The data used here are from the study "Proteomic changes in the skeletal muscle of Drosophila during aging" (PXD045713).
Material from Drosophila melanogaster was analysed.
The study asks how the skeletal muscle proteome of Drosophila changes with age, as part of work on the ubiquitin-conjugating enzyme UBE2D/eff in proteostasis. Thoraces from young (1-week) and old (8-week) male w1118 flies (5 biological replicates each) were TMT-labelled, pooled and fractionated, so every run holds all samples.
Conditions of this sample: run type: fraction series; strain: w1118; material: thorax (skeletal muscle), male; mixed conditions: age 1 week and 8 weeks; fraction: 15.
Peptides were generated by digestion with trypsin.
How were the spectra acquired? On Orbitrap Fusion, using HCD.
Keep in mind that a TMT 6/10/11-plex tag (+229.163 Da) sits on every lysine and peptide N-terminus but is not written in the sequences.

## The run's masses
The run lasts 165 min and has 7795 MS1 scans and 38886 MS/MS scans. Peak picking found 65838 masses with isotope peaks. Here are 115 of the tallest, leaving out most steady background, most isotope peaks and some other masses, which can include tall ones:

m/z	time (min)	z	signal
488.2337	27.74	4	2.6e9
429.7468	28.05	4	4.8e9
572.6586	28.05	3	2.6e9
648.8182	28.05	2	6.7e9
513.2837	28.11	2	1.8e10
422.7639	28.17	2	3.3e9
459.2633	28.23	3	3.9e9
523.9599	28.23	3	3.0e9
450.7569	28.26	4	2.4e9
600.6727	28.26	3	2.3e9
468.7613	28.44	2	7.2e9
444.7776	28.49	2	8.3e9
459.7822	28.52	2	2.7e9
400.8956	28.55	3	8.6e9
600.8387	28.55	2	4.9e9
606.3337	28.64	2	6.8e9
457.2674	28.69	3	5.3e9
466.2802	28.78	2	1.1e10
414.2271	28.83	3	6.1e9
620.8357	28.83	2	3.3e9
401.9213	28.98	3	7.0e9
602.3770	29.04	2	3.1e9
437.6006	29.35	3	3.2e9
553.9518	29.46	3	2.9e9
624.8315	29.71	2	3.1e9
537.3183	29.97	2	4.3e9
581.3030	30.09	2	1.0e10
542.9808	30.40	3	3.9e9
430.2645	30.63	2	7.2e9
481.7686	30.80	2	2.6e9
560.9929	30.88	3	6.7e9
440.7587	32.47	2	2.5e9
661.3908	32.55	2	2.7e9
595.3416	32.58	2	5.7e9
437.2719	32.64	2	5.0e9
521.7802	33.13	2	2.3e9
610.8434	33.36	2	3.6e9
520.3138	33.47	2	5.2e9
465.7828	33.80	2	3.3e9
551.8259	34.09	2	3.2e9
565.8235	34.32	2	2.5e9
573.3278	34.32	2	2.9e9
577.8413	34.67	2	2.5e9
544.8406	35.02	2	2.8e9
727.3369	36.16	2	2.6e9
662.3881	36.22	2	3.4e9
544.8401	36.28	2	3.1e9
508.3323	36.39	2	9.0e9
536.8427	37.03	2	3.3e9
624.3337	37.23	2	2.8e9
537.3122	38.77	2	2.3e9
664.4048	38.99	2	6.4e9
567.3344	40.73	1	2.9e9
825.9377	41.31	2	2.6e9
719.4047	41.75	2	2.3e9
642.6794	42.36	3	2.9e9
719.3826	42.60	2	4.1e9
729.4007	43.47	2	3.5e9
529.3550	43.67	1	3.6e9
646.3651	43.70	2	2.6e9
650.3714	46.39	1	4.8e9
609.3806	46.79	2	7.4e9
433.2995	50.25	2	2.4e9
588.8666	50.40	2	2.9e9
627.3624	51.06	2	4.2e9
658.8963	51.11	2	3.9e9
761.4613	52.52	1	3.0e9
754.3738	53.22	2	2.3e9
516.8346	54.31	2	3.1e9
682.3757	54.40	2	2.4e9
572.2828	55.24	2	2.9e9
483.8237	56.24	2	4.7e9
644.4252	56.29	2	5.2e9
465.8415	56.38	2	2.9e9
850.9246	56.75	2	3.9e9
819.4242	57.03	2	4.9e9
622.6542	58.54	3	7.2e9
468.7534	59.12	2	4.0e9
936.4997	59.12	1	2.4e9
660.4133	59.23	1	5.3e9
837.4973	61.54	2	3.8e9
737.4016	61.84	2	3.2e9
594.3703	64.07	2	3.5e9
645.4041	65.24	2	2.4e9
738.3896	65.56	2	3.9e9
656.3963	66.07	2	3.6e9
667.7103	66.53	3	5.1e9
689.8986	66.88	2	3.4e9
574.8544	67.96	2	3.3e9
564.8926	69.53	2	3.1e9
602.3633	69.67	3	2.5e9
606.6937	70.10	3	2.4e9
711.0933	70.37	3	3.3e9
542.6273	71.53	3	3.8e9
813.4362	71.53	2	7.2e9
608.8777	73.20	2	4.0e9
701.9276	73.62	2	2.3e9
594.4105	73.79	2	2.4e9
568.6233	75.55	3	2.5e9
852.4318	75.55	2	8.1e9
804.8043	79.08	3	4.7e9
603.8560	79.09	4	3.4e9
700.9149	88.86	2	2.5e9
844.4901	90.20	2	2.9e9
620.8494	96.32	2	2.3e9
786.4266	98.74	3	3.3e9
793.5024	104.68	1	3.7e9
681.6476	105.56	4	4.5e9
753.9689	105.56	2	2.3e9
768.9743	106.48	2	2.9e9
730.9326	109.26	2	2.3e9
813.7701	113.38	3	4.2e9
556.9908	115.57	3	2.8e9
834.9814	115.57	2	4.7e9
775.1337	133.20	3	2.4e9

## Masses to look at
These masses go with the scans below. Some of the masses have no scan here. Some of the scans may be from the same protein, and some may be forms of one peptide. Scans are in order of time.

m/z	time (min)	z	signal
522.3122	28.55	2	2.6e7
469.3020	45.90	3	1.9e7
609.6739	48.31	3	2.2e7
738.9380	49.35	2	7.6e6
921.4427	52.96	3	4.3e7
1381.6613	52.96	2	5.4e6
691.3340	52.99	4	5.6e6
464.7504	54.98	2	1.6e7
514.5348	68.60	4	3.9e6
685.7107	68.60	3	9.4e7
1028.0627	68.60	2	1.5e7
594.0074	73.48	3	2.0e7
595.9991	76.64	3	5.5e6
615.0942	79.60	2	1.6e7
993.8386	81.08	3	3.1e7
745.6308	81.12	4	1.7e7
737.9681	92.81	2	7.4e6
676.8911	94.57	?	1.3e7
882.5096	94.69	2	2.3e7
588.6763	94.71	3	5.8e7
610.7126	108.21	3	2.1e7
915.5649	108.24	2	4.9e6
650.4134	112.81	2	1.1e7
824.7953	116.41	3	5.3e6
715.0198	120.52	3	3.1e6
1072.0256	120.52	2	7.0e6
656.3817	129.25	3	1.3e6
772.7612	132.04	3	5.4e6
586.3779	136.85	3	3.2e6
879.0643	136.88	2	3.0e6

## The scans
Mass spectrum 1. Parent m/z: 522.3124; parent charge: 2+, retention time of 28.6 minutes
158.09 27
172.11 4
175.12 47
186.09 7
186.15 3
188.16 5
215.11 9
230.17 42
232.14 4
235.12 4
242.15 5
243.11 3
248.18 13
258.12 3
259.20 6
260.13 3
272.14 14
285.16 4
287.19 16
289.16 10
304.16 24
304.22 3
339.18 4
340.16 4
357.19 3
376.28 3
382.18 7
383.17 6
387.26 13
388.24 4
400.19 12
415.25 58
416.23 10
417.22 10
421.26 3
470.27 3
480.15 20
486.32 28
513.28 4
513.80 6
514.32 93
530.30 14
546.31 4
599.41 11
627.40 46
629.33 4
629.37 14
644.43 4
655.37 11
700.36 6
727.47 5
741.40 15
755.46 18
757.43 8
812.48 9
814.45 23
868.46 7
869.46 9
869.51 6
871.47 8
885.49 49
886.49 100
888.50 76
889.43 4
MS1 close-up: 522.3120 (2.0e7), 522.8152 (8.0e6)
Identified fragments: y_1 +R at 175.12 | y_2 +G at 232.14 | y_3 +G at 289.16 | y_4 +Q at 417.22 | y_5 +I at 530.30 | y_6 +V at 629.37 | y_7 +Q at 757.43 | b_1 +G at 287.19 | b_2 +Q at 415.25 | b_3 +V at 514.32 | b_4 +I at 627.40 | b_5 +Q at 755.46 | b_6 +G at 812.48 | b_7 +G at 869.51 | y_1-NH3 at 158.09 | y_2-NH3 at 215.11 | y_3-NH3 at 272.14 | y_4-NH3 at 400.19 | y_5-NH3 at 513.28 | a_1 at 259.20 | a_2 at 387.26 | a_3 at 486.32 | a_4 at 599.41 | a_5 at 727.47 | precursor-NH3++ at 513.80 | internal QG at 186.09 | internal IQ at 242.15 | internal QGG at 243.11 | tag ion at 230.17
Candidates:
1. GQVIQGGR	99%
Protein: Serine/threonine-protein kinase N (Pkn, A1Z7T0)

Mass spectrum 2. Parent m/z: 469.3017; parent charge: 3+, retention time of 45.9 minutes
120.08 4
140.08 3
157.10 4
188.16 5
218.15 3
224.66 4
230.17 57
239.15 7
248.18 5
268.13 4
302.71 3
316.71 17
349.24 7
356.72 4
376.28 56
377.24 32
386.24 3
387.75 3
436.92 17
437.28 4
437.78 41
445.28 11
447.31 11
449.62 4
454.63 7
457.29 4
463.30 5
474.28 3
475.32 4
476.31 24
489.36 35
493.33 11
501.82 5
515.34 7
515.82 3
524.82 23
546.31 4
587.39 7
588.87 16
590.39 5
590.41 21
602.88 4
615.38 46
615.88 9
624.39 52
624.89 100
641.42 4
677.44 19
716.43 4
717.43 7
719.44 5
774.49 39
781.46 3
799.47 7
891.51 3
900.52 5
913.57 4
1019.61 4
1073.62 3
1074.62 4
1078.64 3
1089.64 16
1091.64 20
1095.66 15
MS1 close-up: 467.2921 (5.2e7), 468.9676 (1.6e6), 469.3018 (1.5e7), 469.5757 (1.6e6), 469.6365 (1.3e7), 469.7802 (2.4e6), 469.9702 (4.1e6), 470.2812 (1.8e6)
Identified fragments: y_1 +K at 376.28 | y_2 +L at 489.36 | y_3 +T at 590.41 | y_4 +S at 677.44 | y_5 +P at 774.49 | y_5++ at 387.75 | y_7++ +VR at 515.34 | b_1 +F at 377.24 | b_2 +V at 476.31 | b_3++ +R at 316.71 | b_7++ at 515.82 | y_6-NH3 at 913.57 | y_6-NH3++ at 457.29 | b_3-NH3 at 615.38 | b_4-NH3++ at 356.72 | b_5-NH3 at 799.47 | b_6-NH3 at 900.52 | a_1 at 349.24 | precursor-H2O+++ at 463.30 | imm F at 120.08 | tag ion at 230.17
Candidates:
1. FVRPSTLK	99%
Protein: Uncharacterized protein, isoform A (Dmel\CG42306, B7YZK1)

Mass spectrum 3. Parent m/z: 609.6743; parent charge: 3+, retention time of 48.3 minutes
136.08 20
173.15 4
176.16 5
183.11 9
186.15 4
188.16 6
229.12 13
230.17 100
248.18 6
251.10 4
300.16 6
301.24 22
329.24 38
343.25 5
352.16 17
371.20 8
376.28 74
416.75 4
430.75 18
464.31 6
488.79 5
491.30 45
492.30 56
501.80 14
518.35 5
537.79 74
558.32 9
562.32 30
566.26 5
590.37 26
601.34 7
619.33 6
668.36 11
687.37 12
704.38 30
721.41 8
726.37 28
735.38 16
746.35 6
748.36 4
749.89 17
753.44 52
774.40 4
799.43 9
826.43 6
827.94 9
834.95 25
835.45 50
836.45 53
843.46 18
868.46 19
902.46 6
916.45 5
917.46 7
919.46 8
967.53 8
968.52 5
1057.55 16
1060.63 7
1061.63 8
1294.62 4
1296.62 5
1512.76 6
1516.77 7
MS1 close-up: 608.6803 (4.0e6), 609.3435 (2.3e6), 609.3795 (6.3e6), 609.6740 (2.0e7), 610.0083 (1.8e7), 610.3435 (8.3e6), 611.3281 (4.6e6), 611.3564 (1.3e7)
Identified fragments: y_1 +K at 376.28 | y_2 +D at 491.30 | y_3 +V at 590.37 | y_4 +Y at 753.44 | y_5 +D at 868.46 | y_6 +V at 967.53 | y_7++ +R at 562.32 | y_9++ +PD at 668.36 | y_10++ +Y at 749.89 | b_1 +V at 329.24 | b_2 +Y at 492.30 | b_4 +PD at 704.38 | b_5++ +R at 430.75 | b_7++ +VD at 537.79 | b_8++ +Y at 619.33 | b_10++ +VD at 726.37 | b_5-NH3 at 843.46 | b_7-NH3 at 1057.55 | a_1 at 301.24 | a_2 at 464.31 | internal DRV at 371.20 | internal PDRVDY at 746.35 | imm Y at 136.08 | tag ion at 230.17
Candidates:
1. VYPDRVDYVDK	99%
Protein: RE65032p (Q6AWP5)

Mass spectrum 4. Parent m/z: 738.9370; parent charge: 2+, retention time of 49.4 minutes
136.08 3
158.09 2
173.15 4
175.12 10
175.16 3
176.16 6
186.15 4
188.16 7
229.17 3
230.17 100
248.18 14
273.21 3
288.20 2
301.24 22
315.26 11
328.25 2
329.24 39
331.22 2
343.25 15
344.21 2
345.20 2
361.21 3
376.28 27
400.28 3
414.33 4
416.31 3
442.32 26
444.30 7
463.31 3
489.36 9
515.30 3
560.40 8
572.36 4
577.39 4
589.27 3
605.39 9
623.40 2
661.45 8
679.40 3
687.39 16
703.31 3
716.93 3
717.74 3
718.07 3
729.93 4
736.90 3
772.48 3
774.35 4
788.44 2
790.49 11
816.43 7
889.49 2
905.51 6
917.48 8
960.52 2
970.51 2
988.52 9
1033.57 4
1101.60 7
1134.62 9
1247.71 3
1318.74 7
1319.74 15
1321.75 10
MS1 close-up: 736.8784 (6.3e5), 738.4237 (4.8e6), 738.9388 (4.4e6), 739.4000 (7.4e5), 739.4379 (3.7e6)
Identified fragments: y_1 +K at 376.28 | y_2 +L at 489.36 | y_3 +A at 560.40 | y_4 +T at 661.45 | y_5 +E at 790.49 | y_6 +D at 905.51 | y_7 +Q at 1033.57 | y_8 +T at 1134.62 | b_1 +L at 343.25 | b_2 +T at 444.30 | b_3 +Q at 572.36 | b_4 +D at 687.39 | b_5 +E at 816.43 | b_6 +T at 917.48 | b_7 +A at 988.52 | b_8 +L at 1101.60 | y_5-H2O at 772.48 | b_7-H2O at 970.51 | a_1 at 315.26 | a_2 at 416.31 | a_5 at 788.44 | a_6 at 889.49 | a_7 at 960.52 | precursor-H2O++ at 729.93 | tag ion at 230.17
Candidates:
1. LTQDETALK	99%
Protein: Uncharacterized protein, isoform C (CG1295, M9MRV7)

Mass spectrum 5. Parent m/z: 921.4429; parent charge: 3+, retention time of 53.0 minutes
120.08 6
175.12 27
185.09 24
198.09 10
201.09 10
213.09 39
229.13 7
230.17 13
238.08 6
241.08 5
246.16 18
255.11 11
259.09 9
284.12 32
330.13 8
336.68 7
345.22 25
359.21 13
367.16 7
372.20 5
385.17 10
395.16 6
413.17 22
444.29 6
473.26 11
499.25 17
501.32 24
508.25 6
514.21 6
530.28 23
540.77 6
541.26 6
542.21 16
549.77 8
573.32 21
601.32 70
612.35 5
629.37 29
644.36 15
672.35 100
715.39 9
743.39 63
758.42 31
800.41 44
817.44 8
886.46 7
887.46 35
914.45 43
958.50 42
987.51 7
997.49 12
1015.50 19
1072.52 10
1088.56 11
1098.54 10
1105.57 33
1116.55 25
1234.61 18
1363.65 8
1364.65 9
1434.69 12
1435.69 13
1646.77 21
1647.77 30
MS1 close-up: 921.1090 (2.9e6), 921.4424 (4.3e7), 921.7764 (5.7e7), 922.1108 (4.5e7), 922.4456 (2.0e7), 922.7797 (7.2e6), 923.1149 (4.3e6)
Identified fragments: y_1 +R at 175.12 | y_2 +A at 246.16 | y_3 +V at 345.22 | y_4 +V at 444.29 | y_5 +G at 501.32 | y_6 +Q at 629.37 | y_7 +E at 758.42 | y_8 +E at 887.46 | y_9 +A at 958.50 | y_10 +F at 1105.57 | y_11 +E at 1234.61 | y_12 +E at 1363.65 | y_13 +A at 1434.69 | y_15 +PD at 1646.77 | b_1 +E at 359.21 | b_2 +N at 473.26 | b_3 +G at 530.28 | b_4 +A at 601.32 | b_5 +A at 672.35 | b_6 +A at 743.39 | b_7 +G at 800.41 | b_8 +N at 914.45 | b_9 +T at 1015.50 | b_10 +T at 1116.55 | y_2-NH3 at 229.13 | y_6-NH3 at 612.35 | b_9-H2O at 997.49 | b_10-H2O at 1098.54 | a_4 at 573.32 | a_5 at 644.36 | a_6 at 715.39 | a_8 at 886.46 | a_9 at 987.51 | a_10 at 1088.56 | internal PD-CO at 185.09 | internal AE at 201.09 | internal PD at 213.09 | internal EE-H2O at 241.08 | internal EE at 259.09 | internal PDA at 284.12 | internal AEE at 330.13 | internal TPDA at 385.17 | internal PDAE at 413.17 | internal PDAEE at 542.21 | imm F at 120.08 | tag ion at 230.17 | y_12 isotope at 1364.65 | y_13 isotope at 1435.69 | y_15 isotope at 1647.77
Candidates:
1. ENGAAAGNTTPDAEEFAEEQGVVAR	99%
Protein: RE65032p (Q6AWP5)

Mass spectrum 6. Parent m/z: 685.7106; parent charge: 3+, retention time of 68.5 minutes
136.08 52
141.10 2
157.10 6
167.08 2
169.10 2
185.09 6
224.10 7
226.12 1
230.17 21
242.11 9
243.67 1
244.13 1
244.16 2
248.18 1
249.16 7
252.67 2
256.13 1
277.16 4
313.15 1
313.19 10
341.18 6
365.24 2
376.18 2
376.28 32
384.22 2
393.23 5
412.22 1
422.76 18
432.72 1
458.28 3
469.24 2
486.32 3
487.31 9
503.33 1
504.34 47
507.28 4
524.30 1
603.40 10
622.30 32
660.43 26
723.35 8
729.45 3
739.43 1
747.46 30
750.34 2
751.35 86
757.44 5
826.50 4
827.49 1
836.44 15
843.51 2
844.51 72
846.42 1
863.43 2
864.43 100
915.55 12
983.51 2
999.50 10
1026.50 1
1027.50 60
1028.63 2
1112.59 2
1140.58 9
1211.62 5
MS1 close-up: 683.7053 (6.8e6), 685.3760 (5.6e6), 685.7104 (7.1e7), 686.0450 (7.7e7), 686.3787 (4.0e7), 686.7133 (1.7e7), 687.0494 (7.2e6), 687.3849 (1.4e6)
Identified fragments: y_1 +K at 376.28 | y_2 +Q at 504.34 | y_2++ at 252.67 | y_3 +V at 603.40 | y_4 +G at 660.43 | y_5 +S at 747.46 | y_6 +P at 844.51 | y_6++ at 422.76 | y_7 +A at 915.55 | y_7++ at 458.28 | y_8 +I at 1028.63 | b_1 +Y at 393.23 | b_2 +N at 507.28 | b_3 +D at 622.30 | b_4 +E at 751.35 | b_5 +I at 864.43 | b_6 +Y at 1027.50 | b_7 +I at 1140.58 | b_8 +A at 1211.62 | y_2-H2O at 486.32 | y_2-NH3 at 487.31 | y_2-NH3++ at 244.16 | y_5-H2O at 729.45 | y_6-H2O at 826.50 | y_6-NH3 at 827.49 | b_5-H2O at 846.42 | a_1 at 365.24 | a_4 at 723.35 | a_5 at 836.44 | a_6 at 999.50 | a_7 at 1112.59 | internal AP-CO at 141.10 | internal GV at 157.10 | internal PS-H2O at 167.08 | internal AP at 169.10 | internal PS at 185.09 | internal PSG-H2O at 224.10 | internal SGV-H2O at 226.12 | internal PSG at 242.11 | internal SGV at 244.13 | internal IY-CO at 249.16 | internal APS at 256.13 | internal IY at 277.16 | internal APSG at 313.15 | internal PSGV at 341.18 | internal PSGVQ at 469.24 | imm Y at 136.08 | tag ion at 230.17
Candidates:
1. YNDEIYIAPSGVQK	99%
Protein: Probable methylthioribulose-1-phosphate dehydratase (CG11134, Q9VY93)

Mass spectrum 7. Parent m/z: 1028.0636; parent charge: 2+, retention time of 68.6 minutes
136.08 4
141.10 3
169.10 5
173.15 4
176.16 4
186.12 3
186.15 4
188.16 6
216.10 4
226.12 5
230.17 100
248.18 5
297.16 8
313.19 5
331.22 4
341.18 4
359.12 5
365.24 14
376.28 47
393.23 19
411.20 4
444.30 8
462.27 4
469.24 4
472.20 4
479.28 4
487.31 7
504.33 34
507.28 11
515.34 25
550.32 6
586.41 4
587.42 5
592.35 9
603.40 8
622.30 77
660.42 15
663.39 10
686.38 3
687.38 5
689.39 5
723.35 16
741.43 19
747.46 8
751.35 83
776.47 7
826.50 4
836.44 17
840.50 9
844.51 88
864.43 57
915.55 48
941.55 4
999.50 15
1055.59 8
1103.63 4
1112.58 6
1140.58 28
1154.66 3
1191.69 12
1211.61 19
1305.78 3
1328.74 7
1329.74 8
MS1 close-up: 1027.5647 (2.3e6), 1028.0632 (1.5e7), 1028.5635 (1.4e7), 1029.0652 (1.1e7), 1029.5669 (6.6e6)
Same neutral mass as scan 6, in a different charge state and at about the same time. Recurring here: that scan's b_8, y_1, y_2, y_3, y_4, y_5, y_6 and y_7.
Identified fragments: y_1 +K at 376.28 | y_2 +Q at 504.33 | y_3 +V at 603.40 | y_4 +G at 660.42 | y_5 +S at 747.46 | y_6 +P at 844.51 | y_7 +A at 915.55 | y_9 +YI at 1191.69 | b_1 +Y at 393.23 | b_2 +N at 507.28 | b_3 +D at 622.30 | b_4 +E at 751.35 | b_5 +I at 864.43 | b_7 +YI at 1140.58 | b_8 +A at 1211.61 | y_2-NH3 at 487.31 | y_6-H2O at 826.50 | a_1 at 365.24 | a_2 at 479.28 | a_4 at 723.35 | a_5 at 836.44 | a_7 at 1112.58 | internal AP-CO at 141.10 | internal AP at 169.10 | internal PSGV at 341.18 | internal NDE at 359.12 | internal PSGVQ at 469.24 | internal NDEI at 472.20 | imm Y at 136.08 | tag ion at 230.17
Candidates:
1. YNDEIYIAPSGVQK	99%
Protein: Probable methylthioribulose-1-phosphate dehydratase (CG11134, Q9VY93)

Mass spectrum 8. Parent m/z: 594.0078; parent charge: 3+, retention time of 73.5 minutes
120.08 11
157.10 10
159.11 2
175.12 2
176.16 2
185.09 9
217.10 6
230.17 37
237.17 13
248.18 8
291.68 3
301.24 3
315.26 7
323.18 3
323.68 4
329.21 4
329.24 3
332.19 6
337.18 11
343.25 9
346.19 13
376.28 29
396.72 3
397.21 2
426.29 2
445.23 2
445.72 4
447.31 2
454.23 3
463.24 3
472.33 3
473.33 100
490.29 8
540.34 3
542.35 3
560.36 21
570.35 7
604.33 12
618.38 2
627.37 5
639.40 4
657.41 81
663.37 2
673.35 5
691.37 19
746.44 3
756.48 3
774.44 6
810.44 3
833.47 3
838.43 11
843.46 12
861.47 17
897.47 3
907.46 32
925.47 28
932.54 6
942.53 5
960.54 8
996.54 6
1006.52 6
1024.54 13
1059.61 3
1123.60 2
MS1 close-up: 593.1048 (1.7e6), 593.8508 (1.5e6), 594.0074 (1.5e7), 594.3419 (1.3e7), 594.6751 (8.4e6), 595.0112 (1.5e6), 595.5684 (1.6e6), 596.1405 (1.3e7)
Identified fragments: y_1 +K at 376.28 | y_2 +P at 473.33 | y_2++ at 237.17 | y_3 +S at 560.36 | y_4 +P at 657.41 | y_4++ at 329.21 | y_5 +V at 756.48 | b_1 +I at 343.25 | b_2 +M[+15.9949] at 490.29 | b_3 +N at 604.33 | b_4 +S at 691.37 | b_5 +F at 838.43 | b_6 +S at 925.47 | b_7 +V at 1024.54 | b_8 +V at 1123.60 | y_3-H2O at 542.35 | y_4-H2O at 639.40 | b_2-CH4SO at 426.29 | b_3-CH4SO at 540.34 | b_4-CH4SO at 627.37 | b_4-H2O at 673.35 | b_5-CH4SO at 774.44 | b_6-CH4SO at 861.47 | b_6-H2O at 907.46 | b_7-CH4SO at 960.54 | b_7-H2O at 1006.52 | b_8-CH4SO at 1059.61 | a_1 at 315.26 | a_4 at 663.37 | a_5 at 810.44 | a_6 at 897.47 | a_7 at 996.54 | internal PS-CO at 157.10 | internal PS at 185.09 | imm F at 120.08 | tag ion at 230.17
Candidates:
1. IM[+15.9949]NSFSVVPSPK	99%
Protein: a variant or close relative of Tubulin beta-1 chain (betaTub56D, Q24560)

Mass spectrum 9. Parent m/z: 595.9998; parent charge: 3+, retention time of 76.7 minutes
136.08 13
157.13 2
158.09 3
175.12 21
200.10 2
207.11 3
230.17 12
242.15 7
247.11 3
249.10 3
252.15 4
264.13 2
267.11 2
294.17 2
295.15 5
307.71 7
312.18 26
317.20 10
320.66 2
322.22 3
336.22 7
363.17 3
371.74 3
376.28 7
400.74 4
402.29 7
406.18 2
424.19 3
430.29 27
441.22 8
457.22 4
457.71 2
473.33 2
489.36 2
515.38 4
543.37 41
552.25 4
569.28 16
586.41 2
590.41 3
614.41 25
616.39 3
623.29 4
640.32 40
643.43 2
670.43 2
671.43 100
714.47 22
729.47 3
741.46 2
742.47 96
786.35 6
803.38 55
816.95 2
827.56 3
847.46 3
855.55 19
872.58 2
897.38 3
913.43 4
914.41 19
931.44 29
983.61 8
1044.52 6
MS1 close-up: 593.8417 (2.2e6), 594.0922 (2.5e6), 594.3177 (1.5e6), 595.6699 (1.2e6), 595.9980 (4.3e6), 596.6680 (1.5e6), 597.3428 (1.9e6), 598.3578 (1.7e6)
Identified fragments: y_1 +R at 175.12 | y_2 +H at 312.18 | y_3 +E at 441.22 | y_4 +Q at 569.28 | y_5 +A at 640.32 | y_5++ at 320.66 | y_6 +Y at 803.38 | y_7 +Q at 931.44 | y_8 +L at 1044.52 | b_1 +S at 317.20 | b_2 +I at 430.29 | b_3 +L at 543.37 | b_4 +A at 614.41 | b_5 +G at 671.43 | b_6 +A at 742.47 | b_7 +L at 855.55 | b_8 +Q at 983.61 | y_1-NH3 at 158.09 | y_2-H2O at 294.17 | y_2-NH3 at 295.15 | y_3-NH3 at 424.19 | y_4-NH3 at 552.25 | y_5-NH3 at 623.29 | y_6-NH3 at 786.35 | y_7-H2O at 913.43 | y_7-NH3 at 914.41 | y_7-H2O++ at 457.22 | y_7-NH3++ at 457.71 | a_2 at 402.29 | a_3 at 515.38 | a_4 at 586.41 | a_5 at 643.43 | a_6 at 714.47 | a_7 at 827.56 | internal AQ at 200.10 | internal LQ at 242.15 | internal EH-H2O at 249.10 | internal EH at 267.11 | internal QYA at 363.17 | imm Y at 136.08 | tag ion at 230.17
Candidates:
1. SILAGALQYAQEHR	99%
Protein: Actin-histidine N-methyltransferase (Setd3, Q9W3U1)

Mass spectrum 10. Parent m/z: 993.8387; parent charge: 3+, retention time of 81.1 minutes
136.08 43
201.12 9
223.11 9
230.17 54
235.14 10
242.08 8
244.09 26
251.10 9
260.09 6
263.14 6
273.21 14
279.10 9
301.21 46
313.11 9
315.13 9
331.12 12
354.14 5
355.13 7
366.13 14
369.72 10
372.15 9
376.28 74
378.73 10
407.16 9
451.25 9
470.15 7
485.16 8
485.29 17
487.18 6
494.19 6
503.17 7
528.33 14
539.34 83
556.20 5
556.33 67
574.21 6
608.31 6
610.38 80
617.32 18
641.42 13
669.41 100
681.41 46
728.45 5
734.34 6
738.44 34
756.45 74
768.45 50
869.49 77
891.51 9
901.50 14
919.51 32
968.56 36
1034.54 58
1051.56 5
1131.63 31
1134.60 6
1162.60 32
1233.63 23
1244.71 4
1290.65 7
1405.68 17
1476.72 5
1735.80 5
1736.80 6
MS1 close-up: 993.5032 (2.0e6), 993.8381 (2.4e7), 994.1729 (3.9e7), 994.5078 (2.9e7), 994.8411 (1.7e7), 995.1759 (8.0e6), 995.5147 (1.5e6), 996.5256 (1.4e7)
Identified fragments: y_1 +K at 376.28 | y_2 +Y at 539.34 | y_3 +A at 610.38 | y_4 +A at 681.41 | y_5 +S at 768.45 | y_6 +T at 869.49 | y_7 +V at 968.56 | y_8 +Y at 1131.63 | y_9 +I at 1244.71 | b_1 +A at 301.21 | b_3 +PS at 485.29 | b_4 +A at 556.33 | b_5 +L at 669.41 | b_6 +S at 756.45 | b_7 +Y at 919.51 | b_8 +D at 1034.54 | b_9 +Q at 1162.60 | b_10 +A at 1233.63 | b_11 +G at 1290.65 | b_12 +D at 1405.68 | b_13 +A at 1476.72 | b_16 +GSD at 1735.80 | b_6-H2O at 738.44 | b_7-H2O at 901.50 | a_1 at 273.21 | a_4 at 528.33 | a_5 at 641.42 | a_6 at 728.45 | a_7 at 891.51 | a_9 at 1134.60 | internal LS at 201.12 | internal SY-CO at 223.11 | internal YV-CO at 235.14 | internal GSD-H2O at 242.08 | internal DQ at 244.09 | internal SY at 251.10 | internal GSD at 260.09 | internal YV at 263.14 | internal YD at 279.10 | internal DQA at 315.13 | internal DAGS at 331.12 | internal SYD at 366.13 | internal DQAG at 372.15 | internal YDQ at 407.16 | internal SYDQ at 494.19 | imm Y at 136.08 | tag ion at 230.17 | b_16 isotope at 1736.80
Candidates:
1. APSALSYDQAGDAGSDIYVTSAAYK	99%
Protein: FI07321p (CG14830-RA, Q8SYN3)

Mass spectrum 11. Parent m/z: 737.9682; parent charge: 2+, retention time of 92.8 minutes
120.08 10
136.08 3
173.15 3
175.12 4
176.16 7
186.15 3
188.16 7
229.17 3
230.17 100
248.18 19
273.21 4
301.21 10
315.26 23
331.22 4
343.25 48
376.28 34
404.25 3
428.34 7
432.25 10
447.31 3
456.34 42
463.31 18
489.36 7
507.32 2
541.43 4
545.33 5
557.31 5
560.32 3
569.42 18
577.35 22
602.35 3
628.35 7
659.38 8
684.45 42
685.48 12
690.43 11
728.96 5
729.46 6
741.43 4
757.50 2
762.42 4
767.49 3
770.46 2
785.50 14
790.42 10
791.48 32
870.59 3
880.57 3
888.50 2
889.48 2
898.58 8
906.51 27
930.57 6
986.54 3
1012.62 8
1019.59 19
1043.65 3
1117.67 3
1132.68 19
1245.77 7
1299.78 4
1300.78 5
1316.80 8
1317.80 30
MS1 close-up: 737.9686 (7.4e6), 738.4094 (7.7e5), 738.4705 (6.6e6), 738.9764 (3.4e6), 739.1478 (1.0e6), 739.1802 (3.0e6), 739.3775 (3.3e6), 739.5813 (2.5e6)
Identified fragments: y_1 +K at 376.28 | y_2 +S at 463.31 | y_3 +N at 577.35 | y_4 +L at 690.43 | y_5 +T at 791.48 | y_6 +D at 906.51 | y_7 +I at 1019.59 | y_8 +L at 1132.68 | b_1 +L at 343.25 | b_2 +L at 456.34 | b_3 +I at 569.42 | b_4 +D at 684.45 | b_5 +T at 785.50 | b_6 +L at 898.58 | b_7 +N at 1012.62 | y_3-NH3 at 560.32 | y_6-H2O at 888.50 | y_6-NH3 at 889.48 | b_5-H2O at 767.49 | b_6-H2O at 880.57 | a_1 at 315.26 | a_2 at 428.34 | a_3 at 541.43 | a_5 at 757.50 | a_6 at 870.59 | precursor-H2O++ at 728.96 | precursor-NH3++ at 729.46 | tag ion at 230.17
Candidates:
1. LLIDTLNSK	99%
Protein: Aminopeptidase (CG11955, Q95SR0)

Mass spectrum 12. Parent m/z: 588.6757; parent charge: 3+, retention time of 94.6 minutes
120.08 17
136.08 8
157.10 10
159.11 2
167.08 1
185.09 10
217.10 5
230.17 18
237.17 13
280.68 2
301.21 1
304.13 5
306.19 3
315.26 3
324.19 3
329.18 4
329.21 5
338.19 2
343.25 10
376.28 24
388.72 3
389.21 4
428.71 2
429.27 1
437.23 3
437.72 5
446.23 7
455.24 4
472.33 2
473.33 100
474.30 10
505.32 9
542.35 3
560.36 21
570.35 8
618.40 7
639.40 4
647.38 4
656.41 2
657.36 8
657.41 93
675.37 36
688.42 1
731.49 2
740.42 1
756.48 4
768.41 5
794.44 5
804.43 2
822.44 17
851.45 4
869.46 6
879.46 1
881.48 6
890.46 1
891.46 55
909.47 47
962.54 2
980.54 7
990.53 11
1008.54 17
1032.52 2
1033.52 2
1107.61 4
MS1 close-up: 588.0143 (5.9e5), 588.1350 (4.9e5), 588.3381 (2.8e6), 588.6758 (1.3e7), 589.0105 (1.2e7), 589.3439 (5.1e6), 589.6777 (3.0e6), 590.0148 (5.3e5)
Relative to scan 8, the neutral mass is about 16.00 Da lighter. The peaks in common include that scan's b_1, y_1, y_2, y_2++, y_3, y_4, y_4++ and y_5. Moved by the same mass: that scan's b_2 to 474.30, b_4 to 675.37, b_5 to 822.44, b_6 to 909.47, b_7 to 1008.54.
Identified fragments: y_1 +K at 376.28 | y_2 +P at 473.33 | y_2++ at 237.17 | y_3 +S at 560.36 | y_3++ at 280.68 | y_4 +P at 657.41 | y_4++ at 329.21 | y_5 +V at 756.48 | b_1 +I at 343.25 | b_2 +M at 474.30 | b_4 +NS at 675.37 | b_5 +F at 822.44 | b_6 +S at 909.47 | b_7 +V at 1008.54 | b_8 +V at 1107.61 | y_3-H2O at 542.35 | y_4-H2O at 639.40 | b_4-H2O at 657.36 | b_5-H2O at 804.43 | b_6-H2O at 891.46 | b_7-H2O at 990.53 | a_1 at 315.26 | a_4 at 647.38 | a_5 at 794.44 | a_6 at 881.48 | a_7 at 980.54 | internal PS-CO at 157.10 | internal PS-H2O at 167.08 | internal PS at 185.09 | imm F at 120.08 | tag ion at 230.17
Candidates:
1. IMNSFSVVPSPK	99%
Protein: a variant or close relative of Tubulin beta-1 chain (betaTub56D, Q24560)

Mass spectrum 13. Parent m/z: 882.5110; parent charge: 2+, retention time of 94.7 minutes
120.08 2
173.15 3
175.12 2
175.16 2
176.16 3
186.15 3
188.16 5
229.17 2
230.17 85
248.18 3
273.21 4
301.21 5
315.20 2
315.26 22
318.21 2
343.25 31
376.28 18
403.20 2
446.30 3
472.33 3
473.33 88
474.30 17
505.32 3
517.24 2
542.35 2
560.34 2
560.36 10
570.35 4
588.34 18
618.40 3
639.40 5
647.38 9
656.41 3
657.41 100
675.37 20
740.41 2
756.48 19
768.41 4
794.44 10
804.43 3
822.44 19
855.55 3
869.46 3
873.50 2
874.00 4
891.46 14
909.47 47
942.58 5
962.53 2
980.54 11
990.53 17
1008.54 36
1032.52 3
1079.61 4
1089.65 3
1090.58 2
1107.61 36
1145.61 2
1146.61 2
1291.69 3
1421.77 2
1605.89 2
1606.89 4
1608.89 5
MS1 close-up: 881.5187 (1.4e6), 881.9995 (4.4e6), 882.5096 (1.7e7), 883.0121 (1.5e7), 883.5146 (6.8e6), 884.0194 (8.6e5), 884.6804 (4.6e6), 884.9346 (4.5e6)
Same neutral mass as scan 12, in a different charge state and at about the same time. Shared peaks include that scan's b_6, b_7, b_8, y_1, y_2, y_3, y_4 and y_5.
Identified fragments: y_1 +K at 376.28 | y_2 +P at 473.33 | y_3 +S at 560.36 | y_4 +P at 657.41 | y_5 +V at 756.48 | y_6 +V at 855.55 | y_7 +S at 942.58 | y_8 +F at 1089.65 | y_11 +MNS at 1421.77 | b_1 +I at 343.25 | b_2 +M at 474.30 | b_3 +N at 588.34 | b_4 +S at 675.37 | b_5 +F at 822.44 | b_6 +S at 909.47 | b_7 +V at 1008.54 | b_8 +V at 1107.61 | b_10 +PS at 1291.69 | y_3-H2O at 542.35 | y_4-H2O at 639.40 | b_5-H2O at 804.43 | b_6-H2O at 891.46 | b_7-H2O at 990.53 | b_8-NH3 at 1090.58 | a_1 at 315.26 | a_2 at 446.30 | a_3 at 560.34 | a_4 at 647.38 | a_5 at 794.44 | a_7 at 980.54 | a_8 at 1079.61 | precursor-H2O++ at 873.50 | precursor-NH3++ at 874.00 | imm F at 120.08 | tag ion at 230.17
Candidates:
1. IMNSFSVVPSPK	99%
Protein: a variant or close relative of Tubulin beta-1 chain (betaTub56D, Q24560)

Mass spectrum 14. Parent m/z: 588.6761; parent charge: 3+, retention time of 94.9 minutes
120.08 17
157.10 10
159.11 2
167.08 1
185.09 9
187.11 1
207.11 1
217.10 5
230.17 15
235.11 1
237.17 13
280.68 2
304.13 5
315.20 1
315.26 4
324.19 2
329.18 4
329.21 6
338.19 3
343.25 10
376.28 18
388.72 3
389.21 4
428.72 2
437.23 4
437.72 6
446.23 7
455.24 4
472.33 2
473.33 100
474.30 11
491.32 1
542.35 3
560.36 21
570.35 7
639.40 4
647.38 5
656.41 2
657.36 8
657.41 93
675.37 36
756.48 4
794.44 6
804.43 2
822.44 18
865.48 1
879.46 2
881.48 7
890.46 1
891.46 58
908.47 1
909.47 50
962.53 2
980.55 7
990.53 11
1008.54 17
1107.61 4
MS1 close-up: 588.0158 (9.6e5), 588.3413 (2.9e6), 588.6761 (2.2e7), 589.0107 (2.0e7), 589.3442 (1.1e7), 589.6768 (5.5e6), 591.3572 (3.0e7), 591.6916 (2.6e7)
Same neutral mass as scan 13, in a different charge state and at about the same time. The peaks in common include that scan's b_6, b_7, b_8, y_1, y_2, y_3, y_4 and y_5.
Identified fragments: y_1 +K at 376.28 | y_2 +P at 473.33 | y_2++ at 237.17 | y_3 +S at 560.36 | y_3++ at 280.68 | y_4 +P at 657.41 | y_4++ at 329.21 | y_5 +V at 756.48 | b_1 +I at 343.25 | b_2 +M at 474.30 | b_4 +NS at 675.37 | b_5 +F at 822.44 | b_6 +S at 909.47 | b_7 +V at 1008.54 | b_8 +V at 1107.61 | y_3-H2O at 542.35 | y_4-H2O at 639.40 | b_4-H2O at 657.36 | b_5-H2O at 804.43 | b_6-H2O at 891.46 | b_7-H2O at 990.53 | a_1 at 315.26 | a_4 at 647.38 | a_5 at 794.44 | a_6 at 881.48 | a_7 at 980.55 | internal PS-CO at 157.10 | internal SV-CO at 159.11 | internal PS-H2O at 167.08 | internal PS at 185.09 | internal SV at 187.11 | internal SF-CO at 207.11 | internal SF-H2O at 217.10 | internal SF at 235.11 | imm F at 120.08 | tag ion at 230.17
Candidates:
1. IMNSFSVVPSPK	99%
Protein: a variant or close relative of Tubulin beta-1 chain (betaTub56D, Q24560)

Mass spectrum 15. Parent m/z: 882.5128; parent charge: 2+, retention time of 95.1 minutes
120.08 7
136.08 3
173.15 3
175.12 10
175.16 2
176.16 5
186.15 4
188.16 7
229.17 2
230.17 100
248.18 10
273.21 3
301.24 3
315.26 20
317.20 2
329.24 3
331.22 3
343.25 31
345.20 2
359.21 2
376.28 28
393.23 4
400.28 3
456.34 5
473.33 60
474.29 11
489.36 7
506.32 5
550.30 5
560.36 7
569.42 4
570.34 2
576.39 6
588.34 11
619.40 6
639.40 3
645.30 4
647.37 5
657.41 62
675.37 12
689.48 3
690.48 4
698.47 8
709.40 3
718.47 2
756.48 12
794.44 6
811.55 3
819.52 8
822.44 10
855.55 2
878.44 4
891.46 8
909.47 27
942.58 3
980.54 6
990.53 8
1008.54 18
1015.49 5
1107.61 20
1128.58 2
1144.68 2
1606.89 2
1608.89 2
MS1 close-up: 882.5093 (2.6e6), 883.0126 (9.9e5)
Same precursor as scan 13 and at about the same time. Shared peaks include that scan's b_8, y_1, y_2, y_3, y_4, y_5, y_6 and y_7.
Identified fragments: y_1 +K at 376.28 | y_2 +P at 473.33 | y_3 +S at 560.36 | y_4 +P at 657.41 | y_5 +V at 756.48 | y_6 +V at 855.55 | y_7 +S at 942.58 | b_1 +I at 343.25 | b_2 +M at 474.29 | b_3 +N at 588.34 | b_4 +S at 675.37 | b_5 +F at 822.44 | b_6 +S at 909.47 | b_7 +V at 1008.54 | b_8 +V at 1107.61 | y_4-H2O at 639.40 | b_6-H2O at 891.46 | b_7-H2O at 990.53 | a_1 at 315.26 | a_4 at 647.37 | a_5 at 794.44 | a_7 at 980.54 | imm F at 120.08 | tag ion at 230.17
Candidates:
1. IMNSFSVVPSPK	99%
Protein: a variant or close relative of Tubulin beta-1 chain (betaTub56D, Q24560)

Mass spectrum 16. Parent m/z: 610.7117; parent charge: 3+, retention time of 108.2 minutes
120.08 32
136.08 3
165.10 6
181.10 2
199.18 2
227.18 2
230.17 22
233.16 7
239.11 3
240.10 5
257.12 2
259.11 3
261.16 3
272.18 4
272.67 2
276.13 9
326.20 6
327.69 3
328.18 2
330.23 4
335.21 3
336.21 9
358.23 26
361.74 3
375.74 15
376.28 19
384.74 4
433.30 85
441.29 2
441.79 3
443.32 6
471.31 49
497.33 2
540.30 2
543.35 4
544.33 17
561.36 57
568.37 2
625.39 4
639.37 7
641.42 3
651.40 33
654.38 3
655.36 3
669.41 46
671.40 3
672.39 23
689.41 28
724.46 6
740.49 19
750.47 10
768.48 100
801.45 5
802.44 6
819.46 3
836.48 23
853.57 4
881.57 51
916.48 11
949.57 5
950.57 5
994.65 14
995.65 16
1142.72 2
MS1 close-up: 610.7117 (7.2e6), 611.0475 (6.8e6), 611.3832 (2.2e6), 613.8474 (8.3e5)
Identified fragments: y_1 +K at 376.28 | y_2 +G at 433.30 | y_3 +Q at 561.36 | y_4 +Q at 689.41 | y_5 +F at 836.48 | y_6 +L at 949.57 | b_1 +Q at 358.23 | b_2 +L at 471.31 | b_3 +P at 568.37 | b_4 +T at 669.41 | b_5 +V at 768.48 | b_6 +I at 881.57 | b_7 +L at 994.65 | y_3-H2O at 543.35 | y_3-NH3 at 544.33 | y_3-NH3++ at 272.67 | y_4-NH3 at 672.39 | y_5-NH3 at 819.46 | y_10-H2O++ at 671.40 | b_4-H2O at 651.40 | b_5-H2O at 750.47 | a_1 at 330.23 | a_2 at 443.32 | a_4 at 641.42 | a_5 at 740.49 | a_6 at 853.57 | internal IL-CO at 199.18 | internal IL at 227.18 | internal LF-CO at 233.16 | internal QQ at 257.12 | internal LF at 261.16 | internal FQ at 276.13 | imm F at 120.08 | tag ion at 230.17 | y_6 isotope at 950.57 | b_7 isotope at 995.65
Candidates:
1. QLPTVILFQQGK	99%
Protein: Thioredoxin-related transmembrane protein 2 homolog (CG11007, Q7JW12)

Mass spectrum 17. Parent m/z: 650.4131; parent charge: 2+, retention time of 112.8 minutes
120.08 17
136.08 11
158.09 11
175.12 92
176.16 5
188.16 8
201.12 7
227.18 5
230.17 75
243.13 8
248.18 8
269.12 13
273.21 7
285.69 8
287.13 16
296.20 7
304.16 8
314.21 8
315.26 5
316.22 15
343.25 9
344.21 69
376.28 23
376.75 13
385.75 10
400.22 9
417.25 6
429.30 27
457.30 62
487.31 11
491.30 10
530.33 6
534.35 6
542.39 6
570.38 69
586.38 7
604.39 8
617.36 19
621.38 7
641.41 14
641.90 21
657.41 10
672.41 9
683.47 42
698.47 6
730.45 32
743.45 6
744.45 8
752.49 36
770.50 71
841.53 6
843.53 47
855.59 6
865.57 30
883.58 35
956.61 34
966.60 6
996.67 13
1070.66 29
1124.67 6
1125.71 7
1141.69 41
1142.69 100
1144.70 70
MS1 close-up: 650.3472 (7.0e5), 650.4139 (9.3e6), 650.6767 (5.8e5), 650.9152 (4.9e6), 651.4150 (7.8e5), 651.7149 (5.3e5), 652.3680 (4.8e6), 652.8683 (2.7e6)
Identified fragments: y_1 +R at 175.12 | y_2 +E at 304.16 | y_3 +I at 417.25 | y_4 +L at 530.33 | y_5 +S at 617.36 | y_6 +I at 730.45 | y_7 +I at 843.53 | y_8 +I at 956.61 | b_1 +N at 344.21 | b_2 +I at 457.30 | b_3 +I at 570.38 | b_4 +I at 683.47 | b_5 +S at 770.50 | b_6 +L at 883.58 | b_7 +I at 996.67 | b_8 +E at 1125.71 | y_1-NH3 at 158.09 | y_2-NH3 at 287.13 | y_3-NH3 at 400.22 | b_5-H2O at 752.49 | b_6-H2O at 865.57 | a_1 at 316.22 | a_2 at 429.30 | a_3 at 542.39 | a_6 at 855.59 | precursor-H2O++ at 641.41 | precursor-NH3++ at 641.90 | internal IS at 201.12 | internal II at 227.18 | internal IE at 243.13 | internal IIS-H2O at 296.20 | internal IIS at 314.21 | tag ion at 230.17
Candidates:
1. NIIISLIER	99%
Protein: RE65032p (Q6AWP5)

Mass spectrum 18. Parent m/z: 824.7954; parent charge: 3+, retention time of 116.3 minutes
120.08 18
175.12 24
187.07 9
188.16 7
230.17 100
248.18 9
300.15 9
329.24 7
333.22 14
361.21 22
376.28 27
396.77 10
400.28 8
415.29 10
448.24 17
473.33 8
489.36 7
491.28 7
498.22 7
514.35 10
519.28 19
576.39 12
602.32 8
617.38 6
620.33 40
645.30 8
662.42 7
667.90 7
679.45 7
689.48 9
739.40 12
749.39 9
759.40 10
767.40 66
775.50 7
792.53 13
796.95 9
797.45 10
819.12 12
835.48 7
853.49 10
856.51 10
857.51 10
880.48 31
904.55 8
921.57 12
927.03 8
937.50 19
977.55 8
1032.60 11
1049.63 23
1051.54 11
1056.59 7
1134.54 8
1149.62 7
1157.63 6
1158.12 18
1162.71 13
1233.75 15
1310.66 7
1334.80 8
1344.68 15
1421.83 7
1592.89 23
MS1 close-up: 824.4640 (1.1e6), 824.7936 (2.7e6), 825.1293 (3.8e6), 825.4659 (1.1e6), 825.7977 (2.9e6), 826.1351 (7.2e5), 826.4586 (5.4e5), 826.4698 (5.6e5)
Identified fragments: y_1 +R at 175.12 | y_3 +FK at 679.45 | y_4 +L at 792.53 | y_4++ at 396.77 | y_5 +E at 921.57 | y_6 +Q at 1049.63 | y_7 +I at 1162.71 | y_8 +A at 1233.75 | y_8++ at 617.38 | y_9 +T at 1334.80 | y_9++ at 667.90 | y_10 +S at 1421.83 | y_12 +GN at 1592.89 | y_12++ at 796.95 | y_13++ +I at 853.49 | y_14++ +F at 927.03 | y_15++ +T at 977.55 | y_17++ +SA at 1056.59 | b_1 +M at 361.21 | b_2 +S at 448.24 | b_3 +A at 519.28 | b_4 +T at 620.33 | b_5 +F at 767.40 | b_6 +I at 880.48 | b_7 +G at 937.50 | b_8 +N at 1051.54 | b_11 +STA at 1310.66 | y_3-NH3 at 662.42 | y_4-NH3 at 775.50 | y_5-NH3 at 904.55 | y_6-NH3 at 1032.60 | b_4-H2O at 602.32 | b_5-H2O at 749.39 | a_1 at 333.22 | a_3 at 491.28 | a_5 at 739.40 | precursor-NH3+++ at 819.12 | imm F at 120.08 | tag ion at 230.17 | y_12++ isotope at 797.45
Candidates:
1. MSATFIGNSTAIQELFKR	55%
2. MSATFIGNSTAIQEIFKR	40%
Leucine and isoleucine cannot be told apart here.
Protein: Tubulin beta-1 chain (betaTub56D, Q24560) (or a close relative)

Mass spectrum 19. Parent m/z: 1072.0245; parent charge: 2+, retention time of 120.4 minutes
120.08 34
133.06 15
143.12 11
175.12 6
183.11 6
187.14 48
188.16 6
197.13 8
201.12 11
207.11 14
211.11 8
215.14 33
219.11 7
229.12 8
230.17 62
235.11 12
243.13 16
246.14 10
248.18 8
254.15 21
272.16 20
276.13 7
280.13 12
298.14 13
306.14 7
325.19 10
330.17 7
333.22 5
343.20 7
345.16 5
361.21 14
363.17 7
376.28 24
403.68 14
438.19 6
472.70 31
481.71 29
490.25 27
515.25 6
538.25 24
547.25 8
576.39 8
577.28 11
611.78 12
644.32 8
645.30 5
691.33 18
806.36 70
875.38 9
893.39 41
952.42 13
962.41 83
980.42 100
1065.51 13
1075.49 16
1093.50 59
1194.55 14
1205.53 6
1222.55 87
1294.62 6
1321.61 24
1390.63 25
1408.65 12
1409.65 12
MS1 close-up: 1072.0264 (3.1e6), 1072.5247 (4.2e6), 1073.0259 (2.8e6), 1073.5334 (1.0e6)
Identified fragments: y_1 +N at 133.06 | y_2 +L at 246.14 | b_1 +M at 361.21 | b_2 +E at 490.25 | b_3 +S at 577.28 | b_4 +N at 691.33 | b_5 +D at 806.36 | b_6 +S at 893.39 | b_7 +S at 980.42 | b_8 +L at 1093.50 | b_9 +E at 1222.55 | b_10 +V at 1321.61 | b_11 +S at 1408.65 | y_2-NH3 at 229.12 | y_3-NH3 at 330.17 | b_6-H2O at 875.38 | b_7-H2O at 962.41 | b_8-H2O at 1075.49 | b_11-H2O at 1390.63 | a_1 at 333.22 | a_7 at 952.42 | a_8 at 1065.51 | a_9 at 1194.55 | internal SL-H2O at 183.11 | internal IT-CO at 187.14 | internal IT-H2O at 197.13 | internal SL at 201.12 | internal SF-CO at 207.11 | internal IT at 215.14 | internal FA at 219.11 | internal SF at 235.11 | internal LE at 243.13 | internal GIT-H2O at 254.15 | internal GIT at 272.16 | internal FAG at 276.13 | internal SFA at 306.14 | internal AGIT at 343.20 | internal SFAG at 363.17 | imm F at 120.08 | tag ion at 230.17 | b_11 isotope at 1409.65
Candidates:
1. MESNDSSLEVSFAGITLN	99%
Protein: RE65032p (Q6AWP5)

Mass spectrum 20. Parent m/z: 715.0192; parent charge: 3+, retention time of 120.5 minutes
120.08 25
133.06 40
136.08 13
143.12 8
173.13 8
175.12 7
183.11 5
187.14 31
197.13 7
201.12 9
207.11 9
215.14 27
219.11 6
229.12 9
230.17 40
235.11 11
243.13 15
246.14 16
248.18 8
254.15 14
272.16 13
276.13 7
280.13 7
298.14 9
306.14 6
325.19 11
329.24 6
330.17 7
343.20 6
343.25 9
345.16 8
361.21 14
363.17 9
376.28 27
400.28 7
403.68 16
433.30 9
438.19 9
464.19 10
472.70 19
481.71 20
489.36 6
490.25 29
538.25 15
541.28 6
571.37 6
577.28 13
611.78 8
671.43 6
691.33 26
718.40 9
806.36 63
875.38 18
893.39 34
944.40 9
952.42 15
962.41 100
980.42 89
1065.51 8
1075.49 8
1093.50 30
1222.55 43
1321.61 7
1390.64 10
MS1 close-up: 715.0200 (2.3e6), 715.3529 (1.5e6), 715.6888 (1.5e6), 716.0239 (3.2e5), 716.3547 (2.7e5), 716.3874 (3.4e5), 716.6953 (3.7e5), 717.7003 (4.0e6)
Same neutral mass as scan 19, in a different charge state and at about the same time. Recurring here: that scan's b_5, b_6, b_7, b_8, b_9, b_10, y_1 and y_2.
Identified fragments: y_1 +N at 133.06 | y_2 +L at 246.14 | b_1 +M at 361.21 | b_2 +E at 490.25 | b_3 +S at 577.28 | b_4 +N at 691.33 | b_5 +D at 806.36 | b_6 +S at 893.39 | b_7 +S at 980.42 | b_8 +L at 1093.50 | b_9 +E at 1222.55 | b_10 +V at 1321.61 | y_2-NH3 at 229.12 | y_3-NH3 at 330.17 | b_6-H2O at 875.38 | b_7-H2O at 962.41 | b_8-H2O at 1075.49 | b_11-H2O at 1390.64 | a_7 at 952.42 | a_8 at 1065.51 | internal SL-CO at 173.13 | internal SL-H2O at 183.11 | internal IT-CO at 187.14 | internal IT-H2O at 197.13 | internal SL at 201.12 | internal SF-CO at 207.11 | internal IT at 215.14 | internal FA at 219.11 | internal SF at 235.11 | internal LE at 243.13 | internal GIT-H2O at 254.15 | internal GIT at 272.16 | internal FAG at 276.13 | internal SFA at 306.14 | internal AGIT at 343.20 | internal SFAG at 363.17 | imm F at 120.08 | tag ion at 230.17
Candidates:
1. MESNDSSLEVSFAGITLN	99%
Protein: RE65032p (Q6AWP5)

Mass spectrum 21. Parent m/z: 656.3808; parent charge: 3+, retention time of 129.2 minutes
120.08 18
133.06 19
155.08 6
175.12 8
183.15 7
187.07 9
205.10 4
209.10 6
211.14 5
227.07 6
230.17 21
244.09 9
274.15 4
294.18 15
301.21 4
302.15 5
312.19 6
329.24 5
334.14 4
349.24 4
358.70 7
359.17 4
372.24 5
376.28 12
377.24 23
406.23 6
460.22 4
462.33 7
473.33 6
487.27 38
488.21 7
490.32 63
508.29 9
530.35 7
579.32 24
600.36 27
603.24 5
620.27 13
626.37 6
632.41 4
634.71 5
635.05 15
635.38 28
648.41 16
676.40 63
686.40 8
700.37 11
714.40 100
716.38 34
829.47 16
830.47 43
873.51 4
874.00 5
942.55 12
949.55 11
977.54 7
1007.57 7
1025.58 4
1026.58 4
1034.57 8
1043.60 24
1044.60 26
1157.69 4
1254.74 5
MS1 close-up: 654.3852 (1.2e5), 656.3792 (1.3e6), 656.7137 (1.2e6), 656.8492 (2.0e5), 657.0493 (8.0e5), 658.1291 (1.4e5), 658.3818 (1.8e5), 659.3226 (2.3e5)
Identified fragments: y_1 +R at 175.12 | y_4 +VAY at 508.29 | y_5 +A at 579.32 | y_6 +H at 716.38 | y_6++ at 358.70 | y_7 +L at 829.47 | y_8 +L at 942.55 | y_9 +T at 1043.60 | b_1 +A at 301.21 | b_2 +A at 372.24 | b_3 +D at 487.27 | b_4 +L at 600.36 | b_5 +N at 714.40 | b_8 +PLT at 1025.58 | b_8-H2O at 1007.57 | a_5 at 686.40 | internal PLT-H2O at 294.18 | internal PLT at 312.19 | tag ion at 230.17 | b_8 isotope at 1026.58 | y_9 isotope at 1044.60
Candidates:
1. AADLNPLTLLHAVAYR	99%
Protein: Actin-related protein 8 (Arp8, Q9VX09)

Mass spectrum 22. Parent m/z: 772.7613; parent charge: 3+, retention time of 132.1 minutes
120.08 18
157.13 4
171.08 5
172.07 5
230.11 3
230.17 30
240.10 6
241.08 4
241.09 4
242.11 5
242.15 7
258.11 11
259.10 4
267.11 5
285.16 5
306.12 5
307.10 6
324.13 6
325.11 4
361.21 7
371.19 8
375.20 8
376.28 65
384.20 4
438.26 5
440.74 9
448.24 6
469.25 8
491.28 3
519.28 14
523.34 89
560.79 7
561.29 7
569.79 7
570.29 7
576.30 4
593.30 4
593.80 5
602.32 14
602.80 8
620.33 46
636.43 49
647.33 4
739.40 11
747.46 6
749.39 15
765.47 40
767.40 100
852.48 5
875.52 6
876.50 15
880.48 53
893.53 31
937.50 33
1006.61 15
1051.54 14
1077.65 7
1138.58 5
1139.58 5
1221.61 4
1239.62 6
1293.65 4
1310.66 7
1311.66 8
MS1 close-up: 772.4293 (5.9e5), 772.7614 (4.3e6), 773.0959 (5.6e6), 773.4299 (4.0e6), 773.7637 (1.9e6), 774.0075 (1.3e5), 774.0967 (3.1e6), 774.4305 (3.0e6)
Identified fragments: y_1 +K at 376.28 | y_2 +F at 523.34 | y_3 +L at 636.43 | y_4 +E at 765.47 | y_5 +Q at 893.53 | y_6 +I at 1006.61 | y_7 +A at 1077.65 | b_1 +M at 361.21 | b_2 +S at 448.24 | b_3 +A at 519.28 | b_4 +T at 620.33 | b_5 +F at 767.40 | b_6 +I at 880.48 | b_7 +G at 937.50 | b_8 +N at 1051.54 | b_9 +S at 1138.58 | b_10 +T at 1239.62 | b_11 +A at 1310.66 | y_4-H2O at 747.46 | y_5-H2O at 875.52 | y_5-NH3 at 876.50 | y_5-H2O++ at 438.26 | b_4-H2O at 602.32 | b_5-H2O at 749.39 | b_10-H2O at 1221.61 | a_3 at 491.28 | a_5 at 739.40 | a_6 at 852.48 | internal GN at 172.07 | internal QE-CO at 230.11 | internal QE-H2O at 240.10 | internal GNS-H2O at 241.09 | internal IQ at 242.15 | internal QE at 258.11 | internal GNS at 259.10 | internal IGN at 285.16 | internal IQE at 371.19 | imm F at 120.08 | tag ion at 230.17 | b_9 isotope at 1139.58 | b_11 isotope at 1311.66
Candidates:
1. MSATFIGNSTAIQELFK	55%
2. MSATFIGNSTAIQEIFK	40%
Leucine and isoleucine cannot be told apart here.
Protein: Tubulin beta-1 chain (betaTub56D, Q24560) (or a close relative)

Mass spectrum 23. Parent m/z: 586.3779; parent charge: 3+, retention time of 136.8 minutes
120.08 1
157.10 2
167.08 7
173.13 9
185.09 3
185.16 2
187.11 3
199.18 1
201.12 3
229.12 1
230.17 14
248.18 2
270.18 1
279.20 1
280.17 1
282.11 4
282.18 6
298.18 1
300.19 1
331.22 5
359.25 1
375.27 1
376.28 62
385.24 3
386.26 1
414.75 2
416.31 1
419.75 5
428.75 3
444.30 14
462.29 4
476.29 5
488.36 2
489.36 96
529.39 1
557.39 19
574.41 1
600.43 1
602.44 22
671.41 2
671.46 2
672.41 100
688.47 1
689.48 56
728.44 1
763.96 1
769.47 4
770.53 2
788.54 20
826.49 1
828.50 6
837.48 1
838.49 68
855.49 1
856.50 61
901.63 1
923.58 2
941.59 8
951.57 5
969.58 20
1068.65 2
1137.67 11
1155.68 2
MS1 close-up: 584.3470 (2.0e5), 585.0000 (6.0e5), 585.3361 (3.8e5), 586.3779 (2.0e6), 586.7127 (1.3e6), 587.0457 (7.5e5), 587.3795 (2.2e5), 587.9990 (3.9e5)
Identified fragments: y_1 +K at 376.28 | y_2 +L at 489.36 | y_3 +I at 602.44 | y_4 +S at 689.48 | y_5 +V at 788.54 | y_6 +I at 901.63 | b_1 +T at 331.22 | b_2 +L at 444.30 | b_3 +L at 557.39 | b_4 +D at 672.41 | b_5 +P at 769.47 | b_6 +S at 856.50 | b_7 +I at 969.58 | b_8 +V at 1068.65 | b_9 +S at 1155.68 | y_1-NH3 at 359.25 | y_4-H2O at 671.46 | y_5-H2O at 770.53 | y_5-NH3++ at 386.26 | b_6-H2O at 838.49 | b_7-H2O at 951.57 | b_9-H2O at 1137.67 | a_2 at 416.31 | a_3 at 529.39 | a_6 at 828.50 | a_7 at 941.59 | internal PS-CO at 157.10 | internal PS-H2O at 167.08 | internal SI-CO at 173.13 | internal PS at 185.09 | internal VS at 187.11 | internal SI at 201.12 | internal LD at 229.12 | internal PSI-H2O at 280.17 | internal SIV-H2O at 282.18 | internal PSI at 298.18 | internal SIV at 300.19 | tag ion at 230.17
Candidates:
1. TLLDPSIVSILK	99%
Protein: Probable protein phosphatase CG10417 (CG10417, Q7K4Q5)

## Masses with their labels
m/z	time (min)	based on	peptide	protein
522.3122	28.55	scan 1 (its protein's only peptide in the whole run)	GQVIQGGR	Pkn (rests on one peptide)
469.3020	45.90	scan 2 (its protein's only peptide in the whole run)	FVRPSTLK	Uncharacterized protein, isoform A (B7YZK1) (rests on one peptide)
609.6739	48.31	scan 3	VYPDRVDYVDK	RE65032p (Q6AWP5)
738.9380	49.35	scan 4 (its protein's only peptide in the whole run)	LTQDETALK	Uncharacterized protein, isoform C (M9MRV7) (rests on one peptide)
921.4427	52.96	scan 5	ENGAAAGNTTPDAEEFAEEQGVVAR	RE65032p (Q6AWP5)
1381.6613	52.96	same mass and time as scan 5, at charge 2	ENGAAAGNTTPDAEEFAEEQGVVAR	RE65032p (Q6AWP5)
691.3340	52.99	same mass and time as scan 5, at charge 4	ENGAAAGNTTPDAEEFAEEQGVVAR	RE65032p (Q6AWP5)
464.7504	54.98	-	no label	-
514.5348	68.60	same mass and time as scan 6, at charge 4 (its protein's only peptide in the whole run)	YNDEIYIAPSGVQK	CG11134 (rests on one peptide)
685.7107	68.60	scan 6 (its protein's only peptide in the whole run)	YNDEIYIAPSGVQK	CG11134 (rests on one peptide)
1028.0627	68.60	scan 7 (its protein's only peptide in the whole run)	YNDEIYIAPSGVQK	CG11134 (rests on one peptide)
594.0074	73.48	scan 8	IM[+15.9949]NSFSVVPSPK	a variant or close relative of betaTub56D
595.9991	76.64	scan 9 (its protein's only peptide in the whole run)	SILAGALQYAQEHR	Setd3 (rests on one peptide)
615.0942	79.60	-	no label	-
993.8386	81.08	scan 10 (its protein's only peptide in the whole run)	APSALSYDQAGDAGSDIYVTSAAYK	FI07321p (Q8SYN3) (rests on one peptide)
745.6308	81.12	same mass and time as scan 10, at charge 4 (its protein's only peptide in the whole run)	APSALSYDQAGDAGSDIYVTSAAYK	FI07321p (Q8SYN3) (rests on one peptide)
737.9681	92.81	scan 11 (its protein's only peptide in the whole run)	LLIDTLNSK	Aminopeptidase (Q95SR0) (rests on one peptide)
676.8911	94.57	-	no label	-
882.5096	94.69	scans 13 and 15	IMNSFSVVPSPK	a variant or close relative of betaTub56D
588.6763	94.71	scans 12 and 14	IMNSFSVVPSPK	a variant or close relative of betaTub56D
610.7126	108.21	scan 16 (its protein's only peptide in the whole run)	QLPTVILFQQGK	CG11007 (rests on one peptide)
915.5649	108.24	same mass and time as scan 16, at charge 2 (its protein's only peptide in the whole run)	QLPTVILFQQGK	CG11007 (rests on one peptide)
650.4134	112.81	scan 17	NIIISLIER	RE65032p (Q6AWP5)
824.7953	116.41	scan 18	MSATFIGNSTAIQELFKR (I or L uncertain)	betaTub56D (or a close relative)
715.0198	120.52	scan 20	MESNDSSLEVSFAGITLN	RE65032p (Q6AWP5)
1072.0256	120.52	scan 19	MESNDSSLEVSFAGITLN	RE65032p (Q6AWP5)
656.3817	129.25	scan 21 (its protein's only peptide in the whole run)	AADLNPLTLLHAVAYR	Arp8 (rests on one peptide)
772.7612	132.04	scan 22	MSATFIGNSTAIQELFK (I or L uncertain)	betaTub56D (or a close relative)
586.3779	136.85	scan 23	TLLDPSIVSILK	CG10417
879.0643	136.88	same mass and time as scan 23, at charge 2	TLLDPSIVSILK	CG10417

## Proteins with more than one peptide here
- Scans 3, 5, 17, 19 and 20: 4 peptides of RE65032p (Q6AWP5). These scans cover residues 329-337, 400-410, 515-539 and 824-841 of its 841 residues.
- Scans 8, 12, 13, 14, 15, 18 and 22: 3 peptides of Tubulin beta-1 chain (betaTub56D, Q24560) or of its close relatives.